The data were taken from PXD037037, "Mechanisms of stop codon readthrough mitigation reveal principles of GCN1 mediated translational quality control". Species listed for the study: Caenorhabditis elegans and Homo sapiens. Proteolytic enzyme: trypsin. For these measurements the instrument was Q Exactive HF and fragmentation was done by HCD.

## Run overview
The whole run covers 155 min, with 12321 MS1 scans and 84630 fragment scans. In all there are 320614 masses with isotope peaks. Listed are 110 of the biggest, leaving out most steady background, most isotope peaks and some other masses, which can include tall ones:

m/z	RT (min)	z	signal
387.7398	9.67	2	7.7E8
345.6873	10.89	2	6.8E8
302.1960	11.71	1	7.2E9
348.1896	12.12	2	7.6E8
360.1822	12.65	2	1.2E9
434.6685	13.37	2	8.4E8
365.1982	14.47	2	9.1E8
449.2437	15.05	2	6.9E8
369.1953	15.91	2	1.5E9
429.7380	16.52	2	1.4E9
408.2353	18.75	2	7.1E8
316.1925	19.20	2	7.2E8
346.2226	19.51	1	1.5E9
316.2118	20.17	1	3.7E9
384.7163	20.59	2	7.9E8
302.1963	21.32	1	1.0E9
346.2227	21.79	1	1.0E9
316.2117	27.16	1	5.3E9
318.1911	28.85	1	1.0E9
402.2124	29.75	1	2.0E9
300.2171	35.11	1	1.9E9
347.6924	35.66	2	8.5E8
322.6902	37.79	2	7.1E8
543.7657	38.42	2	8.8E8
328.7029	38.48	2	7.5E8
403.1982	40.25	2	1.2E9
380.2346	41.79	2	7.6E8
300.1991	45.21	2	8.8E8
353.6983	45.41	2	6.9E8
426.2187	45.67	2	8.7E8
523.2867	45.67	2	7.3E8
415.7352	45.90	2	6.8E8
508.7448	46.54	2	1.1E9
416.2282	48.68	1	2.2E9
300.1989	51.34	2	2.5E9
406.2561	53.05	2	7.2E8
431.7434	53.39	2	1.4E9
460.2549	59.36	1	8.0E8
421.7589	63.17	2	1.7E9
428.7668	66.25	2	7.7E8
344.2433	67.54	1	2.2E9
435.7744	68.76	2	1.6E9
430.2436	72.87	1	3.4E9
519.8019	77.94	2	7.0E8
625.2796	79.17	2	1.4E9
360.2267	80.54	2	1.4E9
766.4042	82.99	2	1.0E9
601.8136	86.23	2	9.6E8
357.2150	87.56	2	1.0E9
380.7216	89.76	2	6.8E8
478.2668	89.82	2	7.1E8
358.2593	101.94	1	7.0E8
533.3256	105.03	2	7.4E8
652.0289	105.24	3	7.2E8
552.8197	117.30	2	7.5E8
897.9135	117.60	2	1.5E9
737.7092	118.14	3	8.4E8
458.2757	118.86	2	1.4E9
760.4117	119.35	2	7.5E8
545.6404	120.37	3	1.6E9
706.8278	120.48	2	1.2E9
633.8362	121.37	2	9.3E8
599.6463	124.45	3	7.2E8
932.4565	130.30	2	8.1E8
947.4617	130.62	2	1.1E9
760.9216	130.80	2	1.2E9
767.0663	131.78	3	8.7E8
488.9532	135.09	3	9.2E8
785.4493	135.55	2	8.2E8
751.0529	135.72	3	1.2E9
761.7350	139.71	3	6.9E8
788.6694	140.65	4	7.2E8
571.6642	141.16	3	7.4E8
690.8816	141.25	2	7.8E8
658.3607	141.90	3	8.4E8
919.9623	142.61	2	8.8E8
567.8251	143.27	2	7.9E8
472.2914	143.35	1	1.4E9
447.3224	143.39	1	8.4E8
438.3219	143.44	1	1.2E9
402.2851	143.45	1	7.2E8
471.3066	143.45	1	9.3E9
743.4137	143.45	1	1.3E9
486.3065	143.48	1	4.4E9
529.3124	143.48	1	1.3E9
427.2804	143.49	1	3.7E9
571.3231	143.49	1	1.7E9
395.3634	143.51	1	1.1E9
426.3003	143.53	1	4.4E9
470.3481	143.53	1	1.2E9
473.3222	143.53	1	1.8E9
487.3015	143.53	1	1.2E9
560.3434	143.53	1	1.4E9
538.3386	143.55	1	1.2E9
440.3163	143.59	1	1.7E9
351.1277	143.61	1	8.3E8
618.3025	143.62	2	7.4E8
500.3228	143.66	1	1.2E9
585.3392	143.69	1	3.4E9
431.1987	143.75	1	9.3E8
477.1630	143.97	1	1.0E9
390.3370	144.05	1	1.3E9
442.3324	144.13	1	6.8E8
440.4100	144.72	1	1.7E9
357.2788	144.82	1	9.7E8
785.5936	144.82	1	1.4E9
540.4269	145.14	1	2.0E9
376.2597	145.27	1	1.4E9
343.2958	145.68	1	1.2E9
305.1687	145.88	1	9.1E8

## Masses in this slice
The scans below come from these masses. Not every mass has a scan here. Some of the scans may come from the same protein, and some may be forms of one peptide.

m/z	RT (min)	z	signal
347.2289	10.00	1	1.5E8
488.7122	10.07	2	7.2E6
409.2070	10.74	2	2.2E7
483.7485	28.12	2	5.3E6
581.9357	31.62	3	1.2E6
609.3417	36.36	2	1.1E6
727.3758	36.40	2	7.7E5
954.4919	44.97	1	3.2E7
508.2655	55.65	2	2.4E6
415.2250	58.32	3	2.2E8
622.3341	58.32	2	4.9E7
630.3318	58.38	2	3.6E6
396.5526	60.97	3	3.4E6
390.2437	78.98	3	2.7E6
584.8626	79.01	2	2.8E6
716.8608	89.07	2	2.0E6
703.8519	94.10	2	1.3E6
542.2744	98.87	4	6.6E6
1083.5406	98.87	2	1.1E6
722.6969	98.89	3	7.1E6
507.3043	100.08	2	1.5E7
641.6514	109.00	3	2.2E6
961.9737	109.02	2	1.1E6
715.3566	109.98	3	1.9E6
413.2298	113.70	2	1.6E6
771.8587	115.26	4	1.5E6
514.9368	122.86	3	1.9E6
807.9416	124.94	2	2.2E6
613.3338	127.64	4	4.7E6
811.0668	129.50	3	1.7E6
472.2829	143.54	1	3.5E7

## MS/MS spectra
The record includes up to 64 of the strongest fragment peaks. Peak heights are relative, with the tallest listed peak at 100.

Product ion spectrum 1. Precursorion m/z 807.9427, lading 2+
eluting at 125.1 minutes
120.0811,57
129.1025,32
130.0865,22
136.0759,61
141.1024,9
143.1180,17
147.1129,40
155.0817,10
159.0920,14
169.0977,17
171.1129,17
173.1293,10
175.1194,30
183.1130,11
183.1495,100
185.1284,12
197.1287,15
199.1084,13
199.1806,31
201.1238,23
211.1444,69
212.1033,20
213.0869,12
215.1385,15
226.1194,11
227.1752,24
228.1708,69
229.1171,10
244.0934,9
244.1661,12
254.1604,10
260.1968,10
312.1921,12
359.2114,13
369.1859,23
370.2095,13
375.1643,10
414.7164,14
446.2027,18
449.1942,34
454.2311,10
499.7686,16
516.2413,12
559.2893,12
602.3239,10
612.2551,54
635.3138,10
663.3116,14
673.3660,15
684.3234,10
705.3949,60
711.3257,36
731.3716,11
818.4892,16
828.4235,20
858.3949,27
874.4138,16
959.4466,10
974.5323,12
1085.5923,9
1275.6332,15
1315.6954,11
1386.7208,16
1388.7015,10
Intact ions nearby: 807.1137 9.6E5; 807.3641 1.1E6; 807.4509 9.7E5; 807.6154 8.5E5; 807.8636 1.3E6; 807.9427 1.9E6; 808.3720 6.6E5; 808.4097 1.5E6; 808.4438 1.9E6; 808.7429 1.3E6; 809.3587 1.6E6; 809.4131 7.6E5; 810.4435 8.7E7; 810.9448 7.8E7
Peptide matches:
#1 PLTENEIIPNYALK	0.99
Fragment assignments: a2 = 183.1495 | b2 = 211.1444 | imm. Y = 136.0759 | y6 = 705.3949 | y1 = 147.1129 | y1-H2O = 129.1025 | y1-NH3 = 130.0865 | internal PNYA = 446.2027 | y12-H2O = 1386.7208 | b3 = 312.1921 | internal PNYAL = 559.2893 | internal PNY = 375.1643 | b6 = 684.3234 | y2 = 260.1968

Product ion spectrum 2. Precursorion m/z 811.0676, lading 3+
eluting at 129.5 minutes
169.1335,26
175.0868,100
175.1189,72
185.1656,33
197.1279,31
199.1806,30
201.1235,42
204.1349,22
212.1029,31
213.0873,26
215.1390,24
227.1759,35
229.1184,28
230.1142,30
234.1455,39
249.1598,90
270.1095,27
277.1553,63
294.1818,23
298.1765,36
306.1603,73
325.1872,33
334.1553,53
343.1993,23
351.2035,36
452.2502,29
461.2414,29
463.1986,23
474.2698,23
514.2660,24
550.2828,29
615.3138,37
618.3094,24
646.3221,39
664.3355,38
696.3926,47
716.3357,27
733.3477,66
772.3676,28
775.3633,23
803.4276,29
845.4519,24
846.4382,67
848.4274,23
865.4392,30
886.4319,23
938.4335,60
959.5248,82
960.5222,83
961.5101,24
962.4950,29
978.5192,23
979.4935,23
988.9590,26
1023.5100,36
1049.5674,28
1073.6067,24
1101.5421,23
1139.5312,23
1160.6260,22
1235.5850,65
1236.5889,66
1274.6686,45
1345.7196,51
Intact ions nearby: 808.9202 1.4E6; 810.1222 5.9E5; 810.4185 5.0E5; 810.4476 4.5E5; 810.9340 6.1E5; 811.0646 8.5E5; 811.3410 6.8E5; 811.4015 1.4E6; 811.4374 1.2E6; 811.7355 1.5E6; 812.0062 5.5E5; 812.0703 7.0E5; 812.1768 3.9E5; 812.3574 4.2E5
Peptide matches:
#1 LADLHESVLAM(+15.99)PN(+0.98)GYETLVGER	0.85
Fragment assignments: b9-H2O = 960.5222 | y1 = 175.1189 | y11 iso1 = 1236.5889 | b14²⁺ = 733.3477 | y11 = 1235.5850 | y9 = 1023.5100 | b8 = 865.4392 | y7 = 803.4276 | b10 = 1049.5674 | y11²⁺ = 618.3094 | b9 = 978.5192 | y14-NH3²⁺ = 775.3633

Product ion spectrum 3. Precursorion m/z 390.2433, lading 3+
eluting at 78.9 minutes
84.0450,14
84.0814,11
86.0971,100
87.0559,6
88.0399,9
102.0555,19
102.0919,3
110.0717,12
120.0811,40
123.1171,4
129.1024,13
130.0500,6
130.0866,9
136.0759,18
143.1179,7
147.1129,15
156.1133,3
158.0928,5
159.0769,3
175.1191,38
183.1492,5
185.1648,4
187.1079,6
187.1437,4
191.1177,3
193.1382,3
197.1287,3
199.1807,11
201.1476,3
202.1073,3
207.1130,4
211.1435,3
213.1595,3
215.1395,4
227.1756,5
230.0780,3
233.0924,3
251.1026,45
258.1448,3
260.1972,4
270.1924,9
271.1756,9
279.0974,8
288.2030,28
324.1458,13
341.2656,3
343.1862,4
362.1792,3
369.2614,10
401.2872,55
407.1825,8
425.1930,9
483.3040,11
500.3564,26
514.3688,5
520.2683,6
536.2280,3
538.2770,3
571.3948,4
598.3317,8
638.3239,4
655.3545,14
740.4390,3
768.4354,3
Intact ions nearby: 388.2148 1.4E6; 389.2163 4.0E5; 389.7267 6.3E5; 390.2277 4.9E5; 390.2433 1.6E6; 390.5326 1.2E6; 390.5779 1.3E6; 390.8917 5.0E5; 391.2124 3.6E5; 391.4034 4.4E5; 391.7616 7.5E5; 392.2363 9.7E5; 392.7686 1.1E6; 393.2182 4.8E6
Peptide matches:
#1 RLVNDGLIIR	0.99
Fragment assignments: imm. L/I = 86.0971 | y3 = 401.2872 | y1 = 175.1191 | y2 = 288.2030 | b6 = 655.3545 | internal LI-CO = 199.1807 | b4 = 483.3040 | b3 = 369.2614 | y2-NH3 = 271.1756 | imm. D = 88.0399 | b2 = 270.1924 | b5 = 598.3317 | imm. N = 87.0559 | y1-NH3 = 158.0928 | y4 = 514.3688 | internal LI = 227.1756 | b6-NH3 = 638.3239 | y5 = 571.3948 | internal LV-CO = 185.1648 | a7 = 740.4390 | a3 = 341.2656 | internal LV = 213.1595 | internal ND = 230.0780 | b7 = 768.4354 | y3²⁺ = 201.1476

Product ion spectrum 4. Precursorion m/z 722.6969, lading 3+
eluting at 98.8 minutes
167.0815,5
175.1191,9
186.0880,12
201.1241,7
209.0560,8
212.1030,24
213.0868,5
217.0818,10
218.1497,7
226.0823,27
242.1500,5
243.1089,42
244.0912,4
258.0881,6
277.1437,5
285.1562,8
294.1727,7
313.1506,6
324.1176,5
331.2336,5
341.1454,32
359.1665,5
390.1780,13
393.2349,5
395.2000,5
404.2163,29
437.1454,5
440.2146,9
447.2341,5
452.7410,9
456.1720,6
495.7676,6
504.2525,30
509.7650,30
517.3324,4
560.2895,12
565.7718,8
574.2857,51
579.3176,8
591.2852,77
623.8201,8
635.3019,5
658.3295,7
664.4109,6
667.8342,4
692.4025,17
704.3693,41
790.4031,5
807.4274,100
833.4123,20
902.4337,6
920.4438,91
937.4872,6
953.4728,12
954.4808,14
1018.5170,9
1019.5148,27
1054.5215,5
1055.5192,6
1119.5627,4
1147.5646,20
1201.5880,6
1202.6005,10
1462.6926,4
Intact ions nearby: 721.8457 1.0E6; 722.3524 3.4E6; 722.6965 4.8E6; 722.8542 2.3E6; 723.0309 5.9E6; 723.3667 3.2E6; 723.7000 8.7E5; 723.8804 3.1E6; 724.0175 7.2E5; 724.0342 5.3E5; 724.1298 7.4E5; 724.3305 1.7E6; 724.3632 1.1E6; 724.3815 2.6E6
Peptide matches:
#1 HRVWLDPNEVSEISGANSR	0.99
Fragment assignments: b6 = 807.4274 | y9 = 920.4438 | y6 = 591.2852 | b9²⁺ = 574.2857 | internal GAN = 243.1089 | y7 = 704.3693 | internal PNE = 341.1454 | y5 = 504.2525 | b8²⁺ = 509.7650 | b6²⁺ = 404.2163 | y10 = 1019.5148 | internal NE-H2O = 226.0823 | internal PN = 212.1030 | y8 = 833.4123 | b9 = 1147.5646 | b5 = 692.4025 | internal AN = 186.0880 | internal SE = 217.0818 | b8 = 1018.5170 | b7²⁺ = 452.7410 | internal LDPN = 440.2146 | y1 = 175.1191 | b10²⁺ = 623.8201 | b9-NH3²⁺ = 565.7718 | b4 = 579.3176 | b11-H2O²⁺ = 658.3295 | internal IS = 201.1241 | y9-H2O = 902.4337 | internal DPNE = 456.1720 | y3-NH3 = 359.1665 | b2-NH3 = 277.1437 | b6-NH3 = 790.4031 | y4 = 447.2341 | b3 = 393.2349 | internal DP = 213.0868 | a9 = 1119.5627 | internal NE = 244.0912

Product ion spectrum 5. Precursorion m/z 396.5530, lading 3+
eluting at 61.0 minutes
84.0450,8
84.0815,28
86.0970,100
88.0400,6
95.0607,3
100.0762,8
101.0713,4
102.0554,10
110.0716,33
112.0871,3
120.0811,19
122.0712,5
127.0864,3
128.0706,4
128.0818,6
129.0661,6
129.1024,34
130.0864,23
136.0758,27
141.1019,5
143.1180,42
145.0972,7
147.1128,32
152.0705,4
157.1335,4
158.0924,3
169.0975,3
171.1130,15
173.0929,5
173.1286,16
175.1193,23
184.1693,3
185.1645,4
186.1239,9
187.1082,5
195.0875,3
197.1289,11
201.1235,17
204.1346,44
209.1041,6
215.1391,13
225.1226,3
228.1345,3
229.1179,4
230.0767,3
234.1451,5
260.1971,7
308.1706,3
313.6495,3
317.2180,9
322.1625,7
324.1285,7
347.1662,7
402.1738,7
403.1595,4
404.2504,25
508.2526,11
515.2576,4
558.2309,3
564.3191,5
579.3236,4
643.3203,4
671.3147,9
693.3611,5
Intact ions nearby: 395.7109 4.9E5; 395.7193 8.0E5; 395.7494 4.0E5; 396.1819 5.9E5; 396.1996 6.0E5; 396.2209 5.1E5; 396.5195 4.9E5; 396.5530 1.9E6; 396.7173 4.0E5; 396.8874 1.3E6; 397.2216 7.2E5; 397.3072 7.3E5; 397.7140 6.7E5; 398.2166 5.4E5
Peptide matches:
#1 LAHGEYISLGK	0.99
Fragment assignments: imm. L/I = 86.0970 | y2 = 204.1346 | internal LG-CO = 143.1180 | y1-H2O = 129.1024 | imm. H = 110.0716 | y1 = 147.1128 | imm. K-NH3 = 84.0815 | imm. Y = 136.0758 | y4 = 404.2504 | y1-NH3 = 130.0864 | internal IS = 201.1235 | internal IS-CO = 173.1286 | internal LG = 171.1130 | b5 = 508.2526 | imm. E = 102.0554 | y3 = 317.2180 | b6 = 671.3147 | y2-H2O = 186.1239 | imm. E-H2O = 84.0450 | internal HGE = 324.1285 | internal AH = 209.1041 | y2-NH3 = 187.1082 | a6 = 643.3203 | a2 = 157.1335 | internal HG = 195.0875

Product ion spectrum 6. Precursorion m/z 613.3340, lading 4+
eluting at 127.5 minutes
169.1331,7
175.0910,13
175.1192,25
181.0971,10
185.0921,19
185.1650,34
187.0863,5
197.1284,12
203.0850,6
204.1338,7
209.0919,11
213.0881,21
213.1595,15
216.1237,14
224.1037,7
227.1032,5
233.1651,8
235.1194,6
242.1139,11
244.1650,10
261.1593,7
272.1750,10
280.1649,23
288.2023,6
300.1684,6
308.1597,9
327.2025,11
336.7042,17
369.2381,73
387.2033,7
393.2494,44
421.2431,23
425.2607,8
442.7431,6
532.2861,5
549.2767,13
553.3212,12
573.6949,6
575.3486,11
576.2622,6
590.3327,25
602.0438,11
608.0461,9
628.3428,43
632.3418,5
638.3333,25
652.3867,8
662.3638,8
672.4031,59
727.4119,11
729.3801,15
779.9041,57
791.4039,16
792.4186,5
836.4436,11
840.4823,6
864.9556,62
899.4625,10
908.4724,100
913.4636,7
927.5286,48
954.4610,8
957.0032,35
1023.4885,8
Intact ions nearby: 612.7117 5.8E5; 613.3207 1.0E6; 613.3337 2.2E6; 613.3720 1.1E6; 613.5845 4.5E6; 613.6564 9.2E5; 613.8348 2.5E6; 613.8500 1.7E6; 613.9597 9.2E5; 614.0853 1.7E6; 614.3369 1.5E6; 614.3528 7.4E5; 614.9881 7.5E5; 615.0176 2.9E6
Peptide matches:
#1 EPVIVPSGITYDREEIVQHLR	0.99
Fragment assignments: y15²⁺ = 908.4724 | y14²⁺ = 864.9556 | y12²⁺ = 779.9041 | y16²⁺ = 957.0032 | y16³⁺ = 638.3333 | y1 = 175.1192 | y9²⁺ = 590.3327 | b4-H2O = 421.2431 | y11²⁺ = 729.3801 | y4 = 553.3212 | y13²⁺ = 836.4436 | b2-H2O = 209.0919 | internal PSG = 242.1139 | y15-H2O²⁺ = 899.4625 | b3-H2O = 308.1597 | y3 = 425.2607 | y5 = 652.3867 | internal PSG-H2O = 224.1037 | y2 = 288.2023 | b2 = 227.1032
Looks chimeric with: LWSLVPQEVR/2 at m/z 613.85, with b2 = 300.1684 | b3 = 387.2033 | y5 = 628.3428 | y6 = 727.4119 | y8 = 927.5286

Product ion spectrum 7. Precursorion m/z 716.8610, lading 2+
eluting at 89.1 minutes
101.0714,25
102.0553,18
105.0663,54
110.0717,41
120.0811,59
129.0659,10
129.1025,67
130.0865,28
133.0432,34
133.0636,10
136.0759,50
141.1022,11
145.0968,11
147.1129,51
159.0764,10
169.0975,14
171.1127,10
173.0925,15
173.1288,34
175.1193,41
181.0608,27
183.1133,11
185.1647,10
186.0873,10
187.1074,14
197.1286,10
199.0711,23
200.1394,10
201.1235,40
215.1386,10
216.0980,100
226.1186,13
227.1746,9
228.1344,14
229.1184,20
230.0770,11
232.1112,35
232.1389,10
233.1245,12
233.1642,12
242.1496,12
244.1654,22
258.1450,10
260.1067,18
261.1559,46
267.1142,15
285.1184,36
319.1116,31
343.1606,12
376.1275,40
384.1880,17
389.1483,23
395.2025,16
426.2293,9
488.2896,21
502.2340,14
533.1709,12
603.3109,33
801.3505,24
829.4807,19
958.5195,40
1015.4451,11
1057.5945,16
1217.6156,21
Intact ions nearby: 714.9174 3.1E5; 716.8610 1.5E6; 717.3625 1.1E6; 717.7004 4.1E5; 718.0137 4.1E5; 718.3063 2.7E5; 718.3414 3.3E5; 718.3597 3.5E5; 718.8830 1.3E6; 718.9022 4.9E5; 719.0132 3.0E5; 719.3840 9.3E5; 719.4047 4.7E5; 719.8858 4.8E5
Peptide matches:
#1 SQC(+57.02)VELIDNINK	0.99
Fragment assignments: b2 = 216.0980 | y1-H2O = 129.1025 | y1 = 147.1129 | y2 = 261.1559 | b3 = 376.1275 | y8 = 958.5195 | imm. C(cam) = 133.0432 | y5 = 603.3109 | y1-NH3 = 130.0865 | imm. Q = 101.0714 | internal C(+57.02)VE = 389.1483 | b2-NH3 = 199.0711 | y4 = 488.2896 | y10 = 1217.6156 | y7 = 829.4807 | imm. E = 102.0553 | y9 = 1057.5945 | internal C(+57.02)VEL = 502.2340 | internal IDN = 343.1606

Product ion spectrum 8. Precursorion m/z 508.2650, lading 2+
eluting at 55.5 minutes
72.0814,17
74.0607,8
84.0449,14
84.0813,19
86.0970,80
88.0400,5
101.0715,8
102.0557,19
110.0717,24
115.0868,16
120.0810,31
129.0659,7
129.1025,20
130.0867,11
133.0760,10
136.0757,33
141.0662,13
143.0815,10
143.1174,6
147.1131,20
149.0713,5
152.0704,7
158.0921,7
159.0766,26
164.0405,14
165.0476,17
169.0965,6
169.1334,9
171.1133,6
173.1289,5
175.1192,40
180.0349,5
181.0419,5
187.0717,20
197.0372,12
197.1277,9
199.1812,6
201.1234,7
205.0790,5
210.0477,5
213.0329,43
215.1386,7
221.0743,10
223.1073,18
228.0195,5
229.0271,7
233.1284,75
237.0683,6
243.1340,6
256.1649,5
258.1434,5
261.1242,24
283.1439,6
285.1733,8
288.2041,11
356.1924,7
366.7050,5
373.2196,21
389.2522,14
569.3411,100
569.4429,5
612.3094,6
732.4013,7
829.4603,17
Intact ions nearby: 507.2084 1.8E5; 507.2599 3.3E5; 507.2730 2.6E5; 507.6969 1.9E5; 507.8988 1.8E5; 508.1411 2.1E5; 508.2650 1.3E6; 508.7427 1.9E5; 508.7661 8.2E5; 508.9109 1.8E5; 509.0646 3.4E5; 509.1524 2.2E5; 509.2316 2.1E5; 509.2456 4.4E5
Peptide matches:
#1 GEPYPVPTR	0.98
Fragment assignments: y5 = 569.3411 | y1 = 175.1192 | imm. Y = 136.0757 | a2 = 159.0766 | y3 = 373.2196 | b2 = 187.0717 | imm. E = 102.0557 | imm. V = 72.0814 | y7 = 829.4603 | imm. E-H2O = 84.0449 | imm. T = 74.0607 | y5²⁺ = 285.1733 | y1-NH3 = 158.0921 | y3-NH3 = 356.1924 | y6 = 732.4013 | y6²⁺ = 366.7050

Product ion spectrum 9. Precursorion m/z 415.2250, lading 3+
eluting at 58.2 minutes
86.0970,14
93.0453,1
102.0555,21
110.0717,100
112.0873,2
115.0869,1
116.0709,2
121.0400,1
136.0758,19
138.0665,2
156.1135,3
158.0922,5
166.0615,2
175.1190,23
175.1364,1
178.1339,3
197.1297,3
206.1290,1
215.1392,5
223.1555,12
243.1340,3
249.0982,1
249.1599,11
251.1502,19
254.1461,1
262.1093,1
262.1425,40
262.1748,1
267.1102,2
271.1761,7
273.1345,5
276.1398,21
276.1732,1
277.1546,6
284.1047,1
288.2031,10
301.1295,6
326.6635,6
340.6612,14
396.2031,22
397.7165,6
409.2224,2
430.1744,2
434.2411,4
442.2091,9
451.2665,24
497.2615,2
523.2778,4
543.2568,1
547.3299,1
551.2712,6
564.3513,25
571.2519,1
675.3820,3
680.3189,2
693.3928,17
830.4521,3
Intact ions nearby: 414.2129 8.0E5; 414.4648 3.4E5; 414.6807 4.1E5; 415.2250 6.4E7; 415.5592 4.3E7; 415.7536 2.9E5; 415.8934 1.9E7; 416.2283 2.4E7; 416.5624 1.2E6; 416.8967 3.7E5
Peptide matches:
#1 HLYHELYLR	0.99
Fragment assignments: imm. H = 110.0717 | y4 = 564.3513 | y3 = 451.2665 | y1 = 175.1190 | b3-H2O = 396.2031 | b4²⁺ = 276.1398 | imm. E = 102.0555 | b2 = 251.1502 | imm. Y = 136.0758 | y5 = 693.3928 | imm. L/I = 86.0970 | b5²⁺ = 340.6612 | a2 = 223.1555 | internal LY-CO = 249.1599 | y2 = 288.2031 | y2-NH3 = 271.1761 | internal LY = 277.1546 | b4 = 551.2712 | internal YH = 301.1295 | internal YH-CO = 273.1345 | internal EL-CO = 215.1392 | y1-NH3 = 158.0922 | a4 = 523.2778 | y3-NH3 = 434.2411 | y5-H2O = 675.3820 | y6 = 830.4521 | internal EL = 243.1340 | imm. R-NH3 = 112.0873 | b5 = 680.3189 | internal YHE = 430.1744 | internal HE = 267.1102 | y7²⁺ = 497.2615 | parent-H2O³⁺ = 409.2224 | internal LYHE = 543.2568 | internal HE-H2O = 249.0982

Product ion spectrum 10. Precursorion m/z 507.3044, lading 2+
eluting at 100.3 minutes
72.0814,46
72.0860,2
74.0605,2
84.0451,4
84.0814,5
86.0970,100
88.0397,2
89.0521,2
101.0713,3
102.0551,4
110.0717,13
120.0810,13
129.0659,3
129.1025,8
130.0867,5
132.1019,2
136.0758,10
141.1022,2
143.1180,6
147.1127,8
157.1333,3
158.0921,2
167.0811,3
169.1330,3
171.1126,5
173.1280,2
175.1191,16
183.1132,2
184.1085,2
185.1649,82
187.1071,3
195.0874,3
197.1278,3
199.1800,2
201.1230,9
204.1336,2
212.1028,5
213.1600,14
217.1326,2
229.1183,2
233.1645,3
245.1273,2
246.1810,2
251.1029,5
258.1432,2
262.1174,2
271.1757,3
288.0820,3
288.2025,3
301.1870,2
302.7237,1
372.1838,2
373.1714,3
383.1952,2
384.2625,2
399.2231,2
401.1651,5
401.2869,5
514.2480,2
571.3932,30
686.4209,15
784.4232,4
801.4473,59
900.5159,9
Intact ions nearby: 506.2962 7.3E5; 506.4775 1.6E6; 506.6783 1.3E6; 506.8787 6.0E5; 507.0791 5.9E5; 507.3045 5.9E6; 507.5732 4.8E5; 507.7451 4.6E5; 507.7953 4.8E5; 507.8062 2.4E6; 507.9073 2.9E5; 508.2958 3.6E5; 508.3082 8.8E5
Relative to scan 3, the neutral mass is about 155.11 Da lighter. The peaks in common include scan 3's y1, y2, y3 and y5.
Peptide matches:
#1 LVN(+0.98)DGLIIR	0.99
Fragment assignments: imm. L/I = 86.0970 | a2 = 185.1649 | y7 = 801.4473 | imm. V = 72.0814 | y5 = 571.3932 | y1 = 175.1191 | y6 = 686.4209 | b2 = 213.1600 | y8 = 900.5159 | internal GL-CO = 143.1180 | internal N(+0.98)DGL = 401.1651 | y3 = 401.2869 | internal GL = 171.1126 | y7-NH3 = 784.4232 | y2 = 288.2025 | internal N(+0.98)DG = 288.0820 | y2-NH3 = 271.1757 | imm. D = 88.0397 | y1-NH3 = 158.0921 | y3-NH3 = 384.2625 | internal DGLI = 399.2231

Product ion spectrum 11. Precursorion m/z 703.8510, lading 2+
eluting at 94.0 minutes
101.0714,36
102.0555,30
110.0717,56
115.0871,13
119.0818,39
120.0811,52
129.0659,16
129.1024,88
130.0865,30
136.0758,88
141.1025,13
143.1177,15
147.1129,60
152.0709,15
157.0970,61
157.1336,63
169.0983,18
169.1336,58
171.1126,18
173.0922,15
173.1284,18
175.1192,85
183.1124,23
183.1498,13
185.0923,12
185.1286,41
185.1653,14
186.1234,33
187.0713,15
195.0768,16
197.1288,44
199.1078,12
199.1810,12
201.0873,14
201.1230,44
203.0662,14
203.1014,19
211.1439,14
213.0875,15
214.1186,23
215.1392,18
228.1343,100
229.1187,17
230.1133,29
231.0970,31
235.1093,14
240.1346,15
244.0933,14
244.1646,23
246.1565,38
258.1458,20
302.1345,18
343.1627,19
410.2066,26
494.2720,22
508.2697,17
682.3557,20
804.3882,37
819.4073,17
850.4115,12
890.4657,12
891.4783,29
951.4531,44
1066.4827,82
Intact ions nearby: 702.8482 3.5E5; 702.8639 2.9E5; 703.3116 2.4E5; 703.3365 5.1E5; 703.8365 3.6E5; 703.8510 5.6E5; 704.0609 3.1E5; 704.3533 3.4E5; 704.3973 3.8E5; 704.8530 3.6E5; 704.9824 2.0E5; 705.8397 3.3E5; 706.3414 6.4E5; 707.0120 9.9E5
Peptide matches:
#1 NVEITGFEGEGVR	0.90
Fragment assignments: y1 = 175.1192 | imm. F = 120.0811 | y9 = 951.4531 | a2 = 186.1234 | imm. E = 102.0555 | b2 = 214.1186 | b3 = 343.1627 | y8 = 850.4115

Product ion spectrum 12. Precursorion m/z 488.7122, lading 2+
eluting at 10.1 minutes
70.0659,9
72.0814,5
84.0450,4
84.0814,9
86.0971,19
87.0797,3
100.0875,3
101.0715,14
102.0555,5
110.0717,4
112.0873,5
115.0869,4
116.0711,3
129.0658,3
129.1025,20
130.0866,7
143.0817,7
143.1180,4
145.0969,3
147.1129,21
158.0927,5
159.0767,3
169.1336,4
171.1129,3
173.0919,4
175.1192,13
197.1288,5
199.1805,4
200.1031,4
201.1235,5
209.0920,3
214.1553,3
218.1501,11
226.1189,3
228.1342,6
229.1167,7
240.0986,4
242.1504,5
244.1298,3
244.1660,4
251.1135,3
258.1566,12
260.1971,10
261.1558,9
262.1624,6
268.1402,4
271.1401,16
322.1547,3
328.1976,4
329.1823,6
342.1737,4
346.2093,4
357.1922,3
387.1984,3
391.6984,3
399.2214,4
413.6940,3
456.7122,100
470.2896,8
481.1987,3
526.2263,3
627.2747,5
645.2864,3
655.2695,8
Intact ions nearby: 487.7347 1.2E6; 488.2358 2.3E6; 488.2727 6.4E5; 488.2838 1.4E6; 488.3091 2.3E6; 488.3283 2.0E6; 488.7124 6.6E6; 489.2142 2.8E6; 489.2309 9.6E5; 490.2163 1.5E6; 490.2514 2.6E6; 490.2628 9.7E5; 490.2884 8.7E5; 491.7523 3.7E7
Peptide matches:
#1 (-17.03)-QREEEM(+15.99)R	0.90
Fragment assignments: parent-CH4SO²⁺ = 456.7122 | imm. Q = 101.0715 | y1 = 175.1192 | y2-CH4SO = 258.1566 | b5 = 655.2695 | imm. E = 102.0555 | imm. R-NH3 = 112.0873 | y1-NH3 = 158.0927 | a5 = 627.2747 | a1 = 84.0450 | b2 = 268.1402 | b4 = 526.2263 | y2 = 322.1547 | y3-CH4SO = 387.1984 | b2-NH3 = 251.1135 | y5-CH4SO = 645.2864

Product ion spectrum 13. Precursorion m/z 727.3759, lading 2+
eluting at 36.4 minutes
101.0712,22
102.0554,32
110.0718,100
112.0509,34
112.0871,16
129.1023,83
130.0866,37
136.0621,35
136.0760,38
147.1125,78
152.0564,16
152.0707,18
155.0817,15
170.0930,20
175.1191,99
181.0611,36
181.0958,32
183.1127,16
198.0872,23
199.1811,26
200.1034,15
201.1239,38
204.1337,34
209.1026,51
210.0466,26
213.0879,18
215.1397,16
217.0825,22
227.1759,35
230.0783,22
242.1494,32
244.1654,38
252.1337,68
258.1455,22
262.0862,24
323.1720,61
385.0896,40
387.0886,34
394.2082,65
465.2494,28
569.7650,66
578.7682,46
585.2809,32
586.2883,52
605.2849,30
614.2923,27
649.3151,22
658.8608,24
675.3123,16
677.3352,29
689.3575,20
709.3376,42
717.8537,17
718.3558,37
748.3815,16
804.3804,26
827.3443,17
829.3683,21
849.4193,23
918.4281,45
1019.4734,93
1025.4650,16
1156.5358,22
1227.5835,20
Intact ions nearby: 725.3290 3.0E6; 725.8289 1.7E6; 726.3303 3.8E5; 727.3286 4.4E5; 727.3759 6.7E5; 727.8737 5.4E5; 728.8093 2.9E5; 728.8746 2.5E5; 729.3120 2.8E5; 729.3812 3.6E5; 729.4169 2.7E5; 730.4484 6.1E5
Peptide matches:
#1 LLAHTNDEATNVR	0.99
Fragment assignments: imm. H = 110.0718 | y1 = 175.1191 | y9 = 1019.4734 | y10-H2O²⁺ = 569.7650 | y10²⁺ = 578.7682 | y8 = 918.4281 | b2 = 227.1759 | imm. E = 102.0554 | y11-H2O²⁺ = 605.2849 | y11²⁺ = 614.2923 | a2 = 199.1811 | y7 = 804.3804 | y10 = 1156.5358 | y6 = 689.3575 | y11 = 1227.5835 | imm. R-NH3 = 112.0871

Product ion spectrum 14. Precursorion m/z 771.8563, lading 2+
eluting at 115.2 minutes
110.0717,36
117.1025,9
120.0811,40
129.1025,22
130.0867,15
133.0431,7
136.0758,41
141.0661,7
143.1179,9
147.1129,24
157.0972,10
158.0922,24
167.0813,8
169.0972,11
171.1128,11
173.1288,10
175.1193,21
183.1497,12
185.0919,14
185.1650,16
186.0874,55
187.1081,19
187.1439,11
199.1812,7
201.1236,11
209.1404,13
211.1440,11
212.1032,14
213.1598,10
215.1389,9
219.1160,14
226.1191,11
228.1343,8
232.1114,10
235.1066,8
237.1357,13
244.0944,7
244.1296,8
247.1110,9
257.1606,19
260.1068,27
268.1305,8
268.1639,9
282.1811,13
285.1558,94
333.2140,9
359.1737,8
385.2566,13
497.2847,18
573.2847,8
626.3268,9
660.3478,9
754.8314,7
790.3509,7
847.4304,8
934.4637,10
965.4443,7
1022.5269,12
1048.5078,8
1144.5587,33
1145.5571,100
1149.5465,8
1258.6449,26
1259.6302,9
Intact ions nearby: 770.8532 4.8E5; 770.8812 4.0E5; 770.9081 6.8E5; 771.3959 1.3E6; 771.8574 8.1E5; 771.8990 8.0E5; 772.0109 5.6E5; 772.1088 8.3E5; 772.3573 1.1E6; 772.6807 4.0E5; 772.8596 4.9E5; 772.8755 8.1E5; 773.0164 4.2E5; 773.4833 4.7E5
Peptide matches: none found

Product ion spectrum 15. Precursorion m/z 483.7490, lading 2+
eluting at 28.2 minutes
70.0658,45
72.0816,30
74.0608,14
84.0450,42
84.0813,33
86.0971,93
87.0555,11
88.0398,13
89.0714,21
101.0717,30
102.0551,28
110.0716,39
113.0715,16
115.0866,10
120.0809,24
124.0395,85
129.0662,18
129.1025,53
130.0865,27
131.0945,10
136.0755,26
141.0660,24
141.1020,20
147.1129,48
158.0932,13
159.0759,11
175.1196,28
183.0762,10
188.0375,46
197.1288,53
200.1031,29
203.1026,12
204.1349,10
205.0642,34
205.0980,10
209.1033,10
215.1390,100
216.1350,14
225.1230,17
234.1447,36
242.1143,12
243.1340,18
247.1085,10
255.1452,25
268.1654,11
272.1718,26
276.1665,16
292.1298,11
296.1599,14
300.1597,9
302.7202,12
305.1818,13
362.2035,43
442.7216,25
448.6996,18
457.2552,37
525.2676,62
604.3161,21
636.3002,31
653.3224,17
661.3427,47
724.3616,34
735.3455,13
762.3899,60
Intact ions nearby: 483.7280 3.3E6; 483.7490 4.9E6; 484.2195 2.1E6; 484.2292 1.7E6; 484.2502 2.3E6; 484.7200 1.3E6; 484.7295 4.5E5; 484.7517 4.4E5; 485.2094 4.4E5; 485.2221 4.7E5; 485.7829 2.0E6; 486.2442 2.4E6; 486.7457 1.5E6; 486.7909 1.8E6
Peptide matches:
#1 ELAQYGASK	0.99
Fragment assignments: a2 = 215.1390 | imm. L/I = 86.0971 | y5 = 525.2676 | y1-H2O = 129.1025 | y1 = 147.1129 | y4 = 362.2035 | imm. E-H2O = 84.0450 | y2 = 234.1447 | y7 = 724.3616 | imm. K-NH3 = 84.0813 | y6-NH3 = 636.3002 | imm. Q = 101.0717 | a1 = 102.0551 | y1-NH3 = 130.0865 | imm. Y = 136.0755 | b2 = 243.1340 | b2-H2O = 225.1230 | y6 = 653.3224 | b3-H2O = 296.1599 | y2-H2O = 216.1350 | y3 = 305.1818 | internal YGA = 292.1298

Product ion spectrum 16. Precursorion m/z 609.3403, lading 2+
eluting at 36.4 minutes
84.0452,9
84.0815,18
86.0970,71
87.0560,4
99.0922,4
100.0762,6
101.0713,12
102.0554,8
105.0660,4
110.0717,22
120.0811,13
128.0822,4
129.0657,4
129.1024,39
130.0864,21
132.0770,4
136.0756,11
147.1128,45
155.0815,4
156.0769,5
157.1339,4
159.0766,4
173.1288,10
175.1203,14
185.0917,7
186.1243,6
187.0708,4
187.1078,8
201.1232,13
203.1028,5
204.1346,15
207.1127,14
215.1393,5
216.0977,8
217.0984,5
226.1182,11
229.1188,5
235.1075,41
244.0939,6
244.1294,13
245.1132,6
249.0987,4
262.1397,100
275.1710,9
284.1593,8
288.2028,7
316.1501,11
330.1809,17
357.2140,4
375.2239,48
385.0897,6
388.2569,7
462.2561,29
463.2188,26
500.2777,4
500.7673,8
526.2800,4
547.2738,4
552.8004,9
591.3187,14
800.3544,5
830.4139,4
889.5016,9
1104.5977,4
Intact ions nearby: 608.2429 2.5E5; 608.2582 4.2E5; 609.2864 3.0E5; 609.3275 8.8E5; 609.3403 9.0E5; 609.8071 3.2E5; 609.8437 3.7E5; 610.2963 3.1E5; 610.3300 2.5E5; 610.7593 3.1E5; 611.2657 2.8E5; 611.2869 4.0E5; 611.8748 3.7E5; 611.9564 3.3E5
Peptide matches:
#1 ISQSEK(+58.01)VIAGK	0.65
Fragment assignments: imm. L/I = 86.0970 | y1 = 147.1128 | y1-H2O = 129.1024 | y1-NH3 = 130.0864 | imm. K-NH3 = 84.0815 | y2 = 204.1346 | b2 = 201.1232 | imm. Q = 101.0713 | a2 = 173.1288 | y8 = 889.5016 | y10²⁺ = 552.8004 | imm. E-H2O = 84.0452 | y3 = 275.1710 | y9-NH3²⁺ = 500.7673 | imm. E = 102.0554 | y2-NH3 = 187.1078 | y4 = 388.2569 | y2-H2O = 186.1243 | y10 = 1104.5977 | y9-H2O²⁺ = 500.2777

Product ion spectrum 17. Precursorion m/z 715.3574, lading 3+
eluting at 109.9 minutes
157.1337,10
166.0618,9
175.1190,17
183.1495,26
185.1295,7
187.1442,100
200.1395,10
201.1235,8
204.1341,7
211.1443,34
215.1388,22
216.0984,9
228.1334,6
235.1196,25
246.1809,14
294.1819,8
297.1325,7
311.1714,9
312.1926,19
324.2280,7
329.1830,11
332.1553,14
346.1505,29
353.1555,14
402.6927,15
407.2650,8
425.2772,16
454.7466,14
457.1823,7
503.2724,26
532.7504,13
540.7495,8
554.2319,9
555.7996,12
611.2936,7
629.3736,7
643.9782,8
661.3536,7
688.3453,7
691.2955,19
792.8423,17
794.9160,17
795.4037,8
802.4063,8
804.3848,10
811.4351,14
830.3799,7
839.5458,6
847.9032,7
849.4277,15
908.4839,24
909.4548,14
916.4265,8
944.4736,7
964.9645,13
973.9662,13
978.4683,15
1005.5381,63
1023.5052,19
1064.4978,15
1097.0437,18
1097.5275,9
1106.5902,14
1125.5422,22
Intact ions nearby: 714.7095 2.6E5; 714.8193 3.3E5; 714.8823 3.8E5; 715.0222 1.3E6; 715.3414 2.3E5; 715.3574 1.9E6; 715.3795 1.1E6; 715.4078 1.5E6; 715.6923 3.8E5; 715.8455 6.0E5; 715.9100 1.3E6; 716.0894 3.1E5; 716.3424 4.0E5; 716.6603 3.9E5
Peptide matches:
#1 TIPHDGFHLFESTSNDVVK with an M+1 precursor	0.99
Fragment assignments: a2 = 187.1442 | b2 = 215.1388 | y10 = 1125.5422 | b3 = 312.1926 | internal PHDGFH = 691.2955 | y8 = 849.4277 | y9 = 978.4683 | y2 = 246.1809 | y17²⁺ = 964.9645 | internal PHDGF = 554.2319 | b3-H2O = 294.1819 | y16²⁺ = 916.4265 | y12²⁺ = 688.3453 | y6 = 661.3536 | y11-NH3²⁺ = 611.2936 | internal HDGF = 457.1823 | y15²⁺ = 847.9032

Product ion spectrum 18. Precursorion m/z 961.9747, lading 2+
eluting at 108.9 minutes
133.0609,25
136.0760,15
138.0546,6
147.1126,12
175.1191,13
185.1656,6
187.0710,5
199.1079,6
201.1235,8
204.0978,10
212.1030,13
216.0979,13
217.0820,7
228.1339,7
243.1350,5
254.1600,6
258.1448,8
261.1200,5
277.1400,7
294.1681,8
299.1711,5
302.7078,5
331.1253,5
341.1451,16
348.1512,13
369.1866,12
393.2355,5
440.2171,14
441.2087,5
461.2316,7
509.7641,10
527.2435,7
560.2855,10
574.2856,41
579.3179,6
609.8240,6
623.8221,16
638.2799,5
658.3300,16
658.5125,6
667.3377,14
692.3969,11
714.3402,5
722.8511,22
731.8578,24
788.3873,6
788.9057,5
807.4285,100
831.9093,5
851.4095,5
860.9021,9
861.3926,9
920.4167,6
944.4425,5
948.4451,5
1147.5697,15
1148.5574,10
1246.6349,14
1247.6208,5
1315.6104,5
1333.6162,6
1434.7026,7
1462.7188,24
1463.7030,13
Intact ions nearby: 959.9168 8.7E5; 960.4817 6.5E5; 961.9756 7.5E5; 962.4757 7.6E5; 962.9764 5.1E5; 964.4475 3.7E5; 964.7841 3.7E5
Against scan 4, this peptide measures about 243.13 Da lighter. Recurring here: that scan's b3, b4, b5, b6, b8²⁺, b9, b9²⁺ and b10²⁺. Shifted by that mass: that scan's y4 to 204.0978 (y2 here), y5 to 261.1200 (y3 here), y6 to 348.1512 (y4 here), y7 to 461.2316 (y5 here).
Peptide matches:
#1 HRVWLDPNEVSEISGAN	0.99
Fragment assignments: b6 = 807.4285 | b9²⁺ = 574.2856 | y1 = 133.0609 | b12 = 1462.7188 | b12²⁺ = 731.8578 | b12-H2O²⁺ = 722.8511 | internal PNE = 341.1451 | b10²⁺ = 623.8221 | b11-H2O²⁺ = 658.3300 | b9 = 1147.5697 | b11²⁺ = 667.3377 | internal LDPN = 440.2171 | b10 = 1246.6349 | internal SGA = 216.0979 | y4 = 348.1512 | internal PN = 212.1030 | b5 = 692.3969 | y2 = 204.0978 | b8²⁺ = 509.7641 | internal IS = 201.1235 | b2 = 294.1681 | internal ISG = 258.1448 | y5 = 461.2316 | internal SE = 217.0820 | b2-NH3 = 277.1400 | internal PNEVS = 527.2435 | b4 = 579.3179 | b3 = 393.2355 | y2-NH3 = 187.0710 | y3 = 261.1200 | y4-NH3 = 331.1253 | b14²⁺ = 831.9093 | internal EI = 243.1350

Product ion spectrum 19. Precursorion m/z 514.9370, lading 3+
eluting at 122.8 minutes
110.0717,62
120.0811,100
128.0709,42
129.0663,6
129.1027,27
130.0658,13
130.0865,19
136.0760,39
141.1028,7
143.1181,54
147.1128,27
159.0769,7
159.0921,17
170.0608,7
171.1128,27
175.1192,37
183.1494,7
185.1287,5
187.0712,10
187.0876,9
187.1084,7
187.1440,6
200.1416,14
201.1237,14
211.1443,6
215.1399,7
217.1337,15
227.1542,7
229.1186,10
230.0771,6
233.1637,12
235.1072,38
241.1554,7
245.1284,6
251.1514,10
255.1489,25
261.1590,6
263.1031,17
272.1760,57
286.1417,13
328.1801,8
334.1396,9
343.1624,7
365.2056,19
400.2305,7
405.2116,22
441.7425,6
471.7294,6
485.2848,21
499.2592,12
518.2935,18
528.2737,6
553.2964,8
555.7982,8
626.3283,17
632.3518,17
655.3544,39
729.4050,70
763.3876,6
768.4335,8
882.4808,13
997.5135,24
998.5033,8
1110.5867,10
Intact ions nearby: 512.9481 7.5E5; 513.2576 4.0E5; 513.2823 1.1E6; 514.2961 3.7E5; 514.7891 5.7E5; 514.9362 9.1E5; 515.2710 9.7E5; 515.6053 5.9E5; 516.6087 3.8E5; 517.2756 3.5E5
Peptide matches:
#1 VADFLDNIHITER	0.99
Fragment assignments: imm. F = 120.0811 | imm. H = 110.0717 | a2 = 143.1181 | y5 = 655.3544 | y1 = 175.1192 | b2 = 171.1128 | y8 = 997.5135 | y3 = 405.2116 | y4 = 518.2935 | b3 = 286.1417 | y7 = 882.4808 | y8²⁺ = 499.2592 | y9 = 1110.5867 | internal ADF = 334.1396 | y9²⁺ = 555.7982 | y5²⁺ = 328.1801 | y6 = 768.4335 | internal LDN = 343.1624 | b5-H2O = 528.2737 | y7²⁺ = 441.7425

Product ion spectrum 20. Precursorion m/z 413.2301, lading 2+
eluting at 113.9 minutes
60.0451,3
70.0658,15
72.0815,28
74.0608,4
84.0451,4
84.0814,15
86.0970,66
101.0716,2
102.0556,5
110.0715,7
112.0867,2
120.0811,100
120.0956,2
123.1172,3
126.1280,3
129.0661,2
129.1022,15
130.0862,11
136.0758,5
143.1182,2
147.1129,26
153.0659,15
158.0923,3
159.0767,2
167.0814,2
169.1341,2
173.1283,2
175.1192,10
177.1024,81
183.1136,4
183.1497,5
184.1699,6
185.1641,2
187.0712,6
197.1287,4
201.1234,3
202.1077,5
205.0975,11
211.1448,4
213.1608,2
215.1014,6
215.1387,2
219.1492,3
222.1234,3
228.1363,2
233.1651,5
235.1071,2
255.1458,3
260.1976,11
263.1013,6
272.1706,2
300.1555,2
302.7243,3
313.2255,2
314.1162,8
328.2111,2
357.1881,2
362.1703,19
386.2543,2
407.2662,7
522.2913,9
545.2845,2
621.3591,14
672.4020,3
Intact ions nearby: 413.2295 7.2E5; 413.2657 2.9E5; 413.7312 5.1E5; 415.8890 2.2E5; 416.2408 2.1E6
Peptide matches:
#1 GFVDFIK	0.80
Fragment assignments: imm. F = 120.0811 | a2 = 177.1024 | imm. L/I = 86.0970 | imm. V = 72.0815 | y1 = 147.1129 | internal FVD = 362.1703 | y1-H2O = 129.1022 | imm. K-NH3 = 84.0814 | y5 = 621.3591 | y1-NH3 = 130.0862 | b2 = 205.0975 | y2 = 260.1976 | y4 = 522.2913 | y3 = 407.2662 | internal VD = 215.1014 | internal DF = 263.1013 | internal DF-CO = 235.1071

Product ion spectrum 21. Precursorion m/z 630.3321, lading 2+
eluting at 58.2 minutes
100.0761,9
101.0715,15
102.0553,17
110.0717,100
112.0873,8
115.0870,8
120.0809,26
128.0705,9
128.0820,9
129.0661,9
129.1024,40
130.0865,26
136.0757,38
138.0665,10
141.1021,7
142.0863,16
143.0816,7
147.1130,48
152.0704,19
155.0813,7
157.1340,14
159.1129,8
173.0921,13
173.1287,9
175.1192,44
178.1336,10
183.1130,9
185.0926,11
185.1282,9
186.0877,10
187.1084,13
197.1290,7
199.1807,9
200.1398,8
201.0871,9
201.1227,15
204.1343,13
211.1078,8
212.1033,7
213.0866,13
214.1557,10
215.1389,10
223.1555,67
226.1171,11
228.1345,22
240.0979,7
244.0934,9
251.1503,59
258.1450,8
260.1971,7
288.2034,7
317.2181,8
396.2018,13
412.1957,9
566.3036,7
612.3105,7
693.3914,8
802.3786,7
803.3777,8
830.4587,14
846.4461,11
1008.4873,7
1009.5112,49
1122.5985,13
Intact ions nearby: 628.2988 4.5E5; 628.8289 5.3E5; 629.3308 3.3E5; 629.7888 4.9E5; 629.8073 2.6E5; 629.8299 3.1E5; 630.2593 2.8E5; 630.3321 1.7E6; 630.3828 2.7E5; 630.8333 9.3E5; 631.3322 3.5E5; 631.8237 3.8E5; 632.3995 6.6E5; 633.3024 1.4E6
Compared with scan 9, this peptide measures about 16.00 Da heavier. The peaks in common include scan 9's b2, y1, y2 and y5. Moved by the same mass: that scan's y6 to 846.4461.
Peptide matches:
#1 HLYH(+15.99)ELYLR	0.75
Fragment assignments: imm. H = 110.0717 | a2 = 223.1555 | b2 = 251.1503 | y7 = 1009.5112 | y1 = 175.1192 | imm. Y = 136.0757 | imm. E = 102.0553 | b3-H2O = 396.2018 | y8 = 1122.5985 | y6 = 846.4461 | y5 = 693.3914 | imm. R-NH3 = 112.0873 | y2 = 288.2034

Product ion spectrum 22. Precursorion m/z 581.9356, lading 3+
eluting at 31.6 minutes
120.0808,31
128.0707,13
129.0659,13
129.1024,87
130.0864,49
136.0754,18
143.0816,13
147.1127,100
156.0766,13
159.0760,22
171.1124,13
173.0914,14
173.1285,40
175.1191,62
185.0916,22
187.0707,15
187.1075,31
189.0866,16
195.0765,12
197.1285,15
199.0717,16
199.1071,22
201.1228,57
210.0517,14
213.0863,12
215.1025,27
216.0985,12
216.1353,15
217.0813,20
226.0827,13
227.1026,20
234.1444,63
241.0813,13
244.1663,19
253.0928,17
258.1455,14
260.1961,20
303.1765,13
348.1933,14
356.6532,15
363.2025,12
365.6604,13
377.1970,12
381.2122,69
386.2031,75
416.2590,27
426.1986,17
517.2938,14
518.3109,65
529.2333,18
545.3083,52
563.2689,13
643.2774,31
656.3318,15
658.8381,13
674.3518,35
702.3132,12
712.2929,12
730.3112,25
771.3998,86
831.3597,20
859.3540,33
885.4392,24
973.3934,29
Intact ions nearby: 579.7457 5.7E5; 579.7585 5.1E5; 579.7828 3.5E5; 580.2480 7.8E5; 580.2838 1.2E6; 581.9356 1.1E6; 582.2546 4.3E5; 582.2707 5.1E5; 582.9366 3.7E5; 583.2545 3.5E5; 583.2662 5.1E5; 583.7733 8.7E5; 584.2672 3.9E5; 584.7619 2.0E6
Peptide matches:
#1 DRQENSENPEELQR	0.99
Fragment assignments: y6 = 771.3998 | y6²⁺ = 386.2031 | y1 = 175.1191 | y4 = 545.3083 | y5 = 674.3518 | b7 = 859.3540 | b5 = 643.2774 | b8 = 973.3934 | y3 = 416.2590 | b6 = 730.3112 | y7 = 885.4392 | a7 = 831.3597 | b4 = 529.2333 | b6-H2O²⁺ = 356.6532 | y5-H2O = 656.3318 | b6²⁺ = 365.6604 | y2 = 303.1765 | a6 = 702.3132 | b6-H2O = 712.2929 | y6-H2O²⁺ = 377.1970

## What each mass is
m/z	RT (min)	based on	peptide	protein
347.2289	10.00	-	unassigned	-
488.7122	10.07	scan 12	(-17.03)-QREEEM(+15.99)R	tmed-10
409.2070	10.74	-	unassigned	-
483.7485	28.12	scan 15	ELAQYGASK	acs-17
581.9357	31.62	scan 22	DRQENSENPEELQR	chn-1
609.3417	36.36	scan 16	ISQSEK(+58.01)VIAGK (uncertain)	rpl-19, if the peptide is right
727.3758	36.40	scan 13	LLAHTNDEATNVR	dpy-28
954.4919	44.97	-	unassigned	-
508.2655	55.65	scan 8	GEPYPVPTR	acs-17
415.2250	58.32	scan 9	HLYHELYLR	rpl-19
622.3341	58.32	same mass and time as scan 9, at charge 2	HLYHELYLR	rpl-19
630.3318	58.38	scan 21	HLYH(+15.99)ELYLR (uncertain)	rpl-19, if the peptide is right
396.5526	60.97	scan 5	LAHGEYISLGK	acs-17
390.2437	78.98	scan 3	RLVNDGLIIR	rpl-19
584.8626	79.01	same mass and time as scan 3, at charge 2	RLVNDGLIIR	rpl-19
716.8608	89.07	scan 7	SQC(+57.02)VELIDNINK	dpy-28
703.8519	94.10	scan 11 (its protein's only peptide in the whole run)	NVEITGFEGEGVR	nsun-4 (rests on one peptide)
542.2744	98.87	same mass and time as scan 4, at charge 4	HRVWLDPNEVSEISGANSR	rpl-19
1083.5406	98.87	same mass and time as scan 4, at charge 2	HRVWLDPNEVSEISGANSR	rpl-19
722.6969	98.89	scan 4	HRVWLDPNEVSEISGANSR	rpl-19
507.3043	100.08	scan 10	LVN(+0.98)DGLIIR	rpl-19
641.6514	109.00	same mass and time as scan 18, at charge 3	HRVWLDPNEVSEISGAN	rpl-19
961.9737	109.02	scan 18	HRVWLDPNEVSEISGAN	rpl-19
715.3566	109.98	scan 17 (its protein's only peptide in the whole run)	TIPHDGFHLFESTSNDVVK with an M+1 precursor	VWFA domain-containing protein (Q9N5F6) (rests on one peptide)
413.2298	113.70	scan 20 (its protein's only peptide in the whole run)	GFVDFIK (uncertain)	VWFA domain-containing protein (Q9N5F6), if the peptide is right (rests on one peptide)
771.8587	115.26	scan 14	unassigned	-
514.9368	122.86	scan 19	VADFLDNIHITER	sqv-6
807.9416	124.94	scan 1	PLTENEIIPNYALK	chn-1
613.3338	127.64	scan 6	EPVIVPSGITYDREEIVQHLR	chn-1
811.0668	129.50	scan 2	LADLHESVLAM(+15.99)PN(+0.98)GYETLVGER	abtm-1
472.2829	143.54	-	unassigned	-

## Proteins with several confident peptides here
- Scans 1, 6 and 22: 3 peptides of E3 ubiquitin-protein ligase CHIP (chn-1, G5ECY6). These scans cover residues 148-161, 200-220 and 232-245 of its 266 residues.
- Scans 3, 4, 9, 10 and 18: 5 peptides of Large ribosomal subunit protein eL19 (rpl-19, O02639). These scans cover residues 20-38, 43-52 and 118-126 of its 198 residues. Scans 16 and 21 may belong here too.
- Scans 5, 8 and 15: 3 peptides of long-chain-fatty-acid--CoA ligase (acs-17, Q18660). These scans cover residues 270-278, 586-596 and 662-670 of its 718 residues.
- Scans 7 and 13: 2 peptides of Condensin complex subunit 1 (dpy-28, Q9U2M1). These scans cover residues 433-445 and 1393-1404 of its 1499 residues.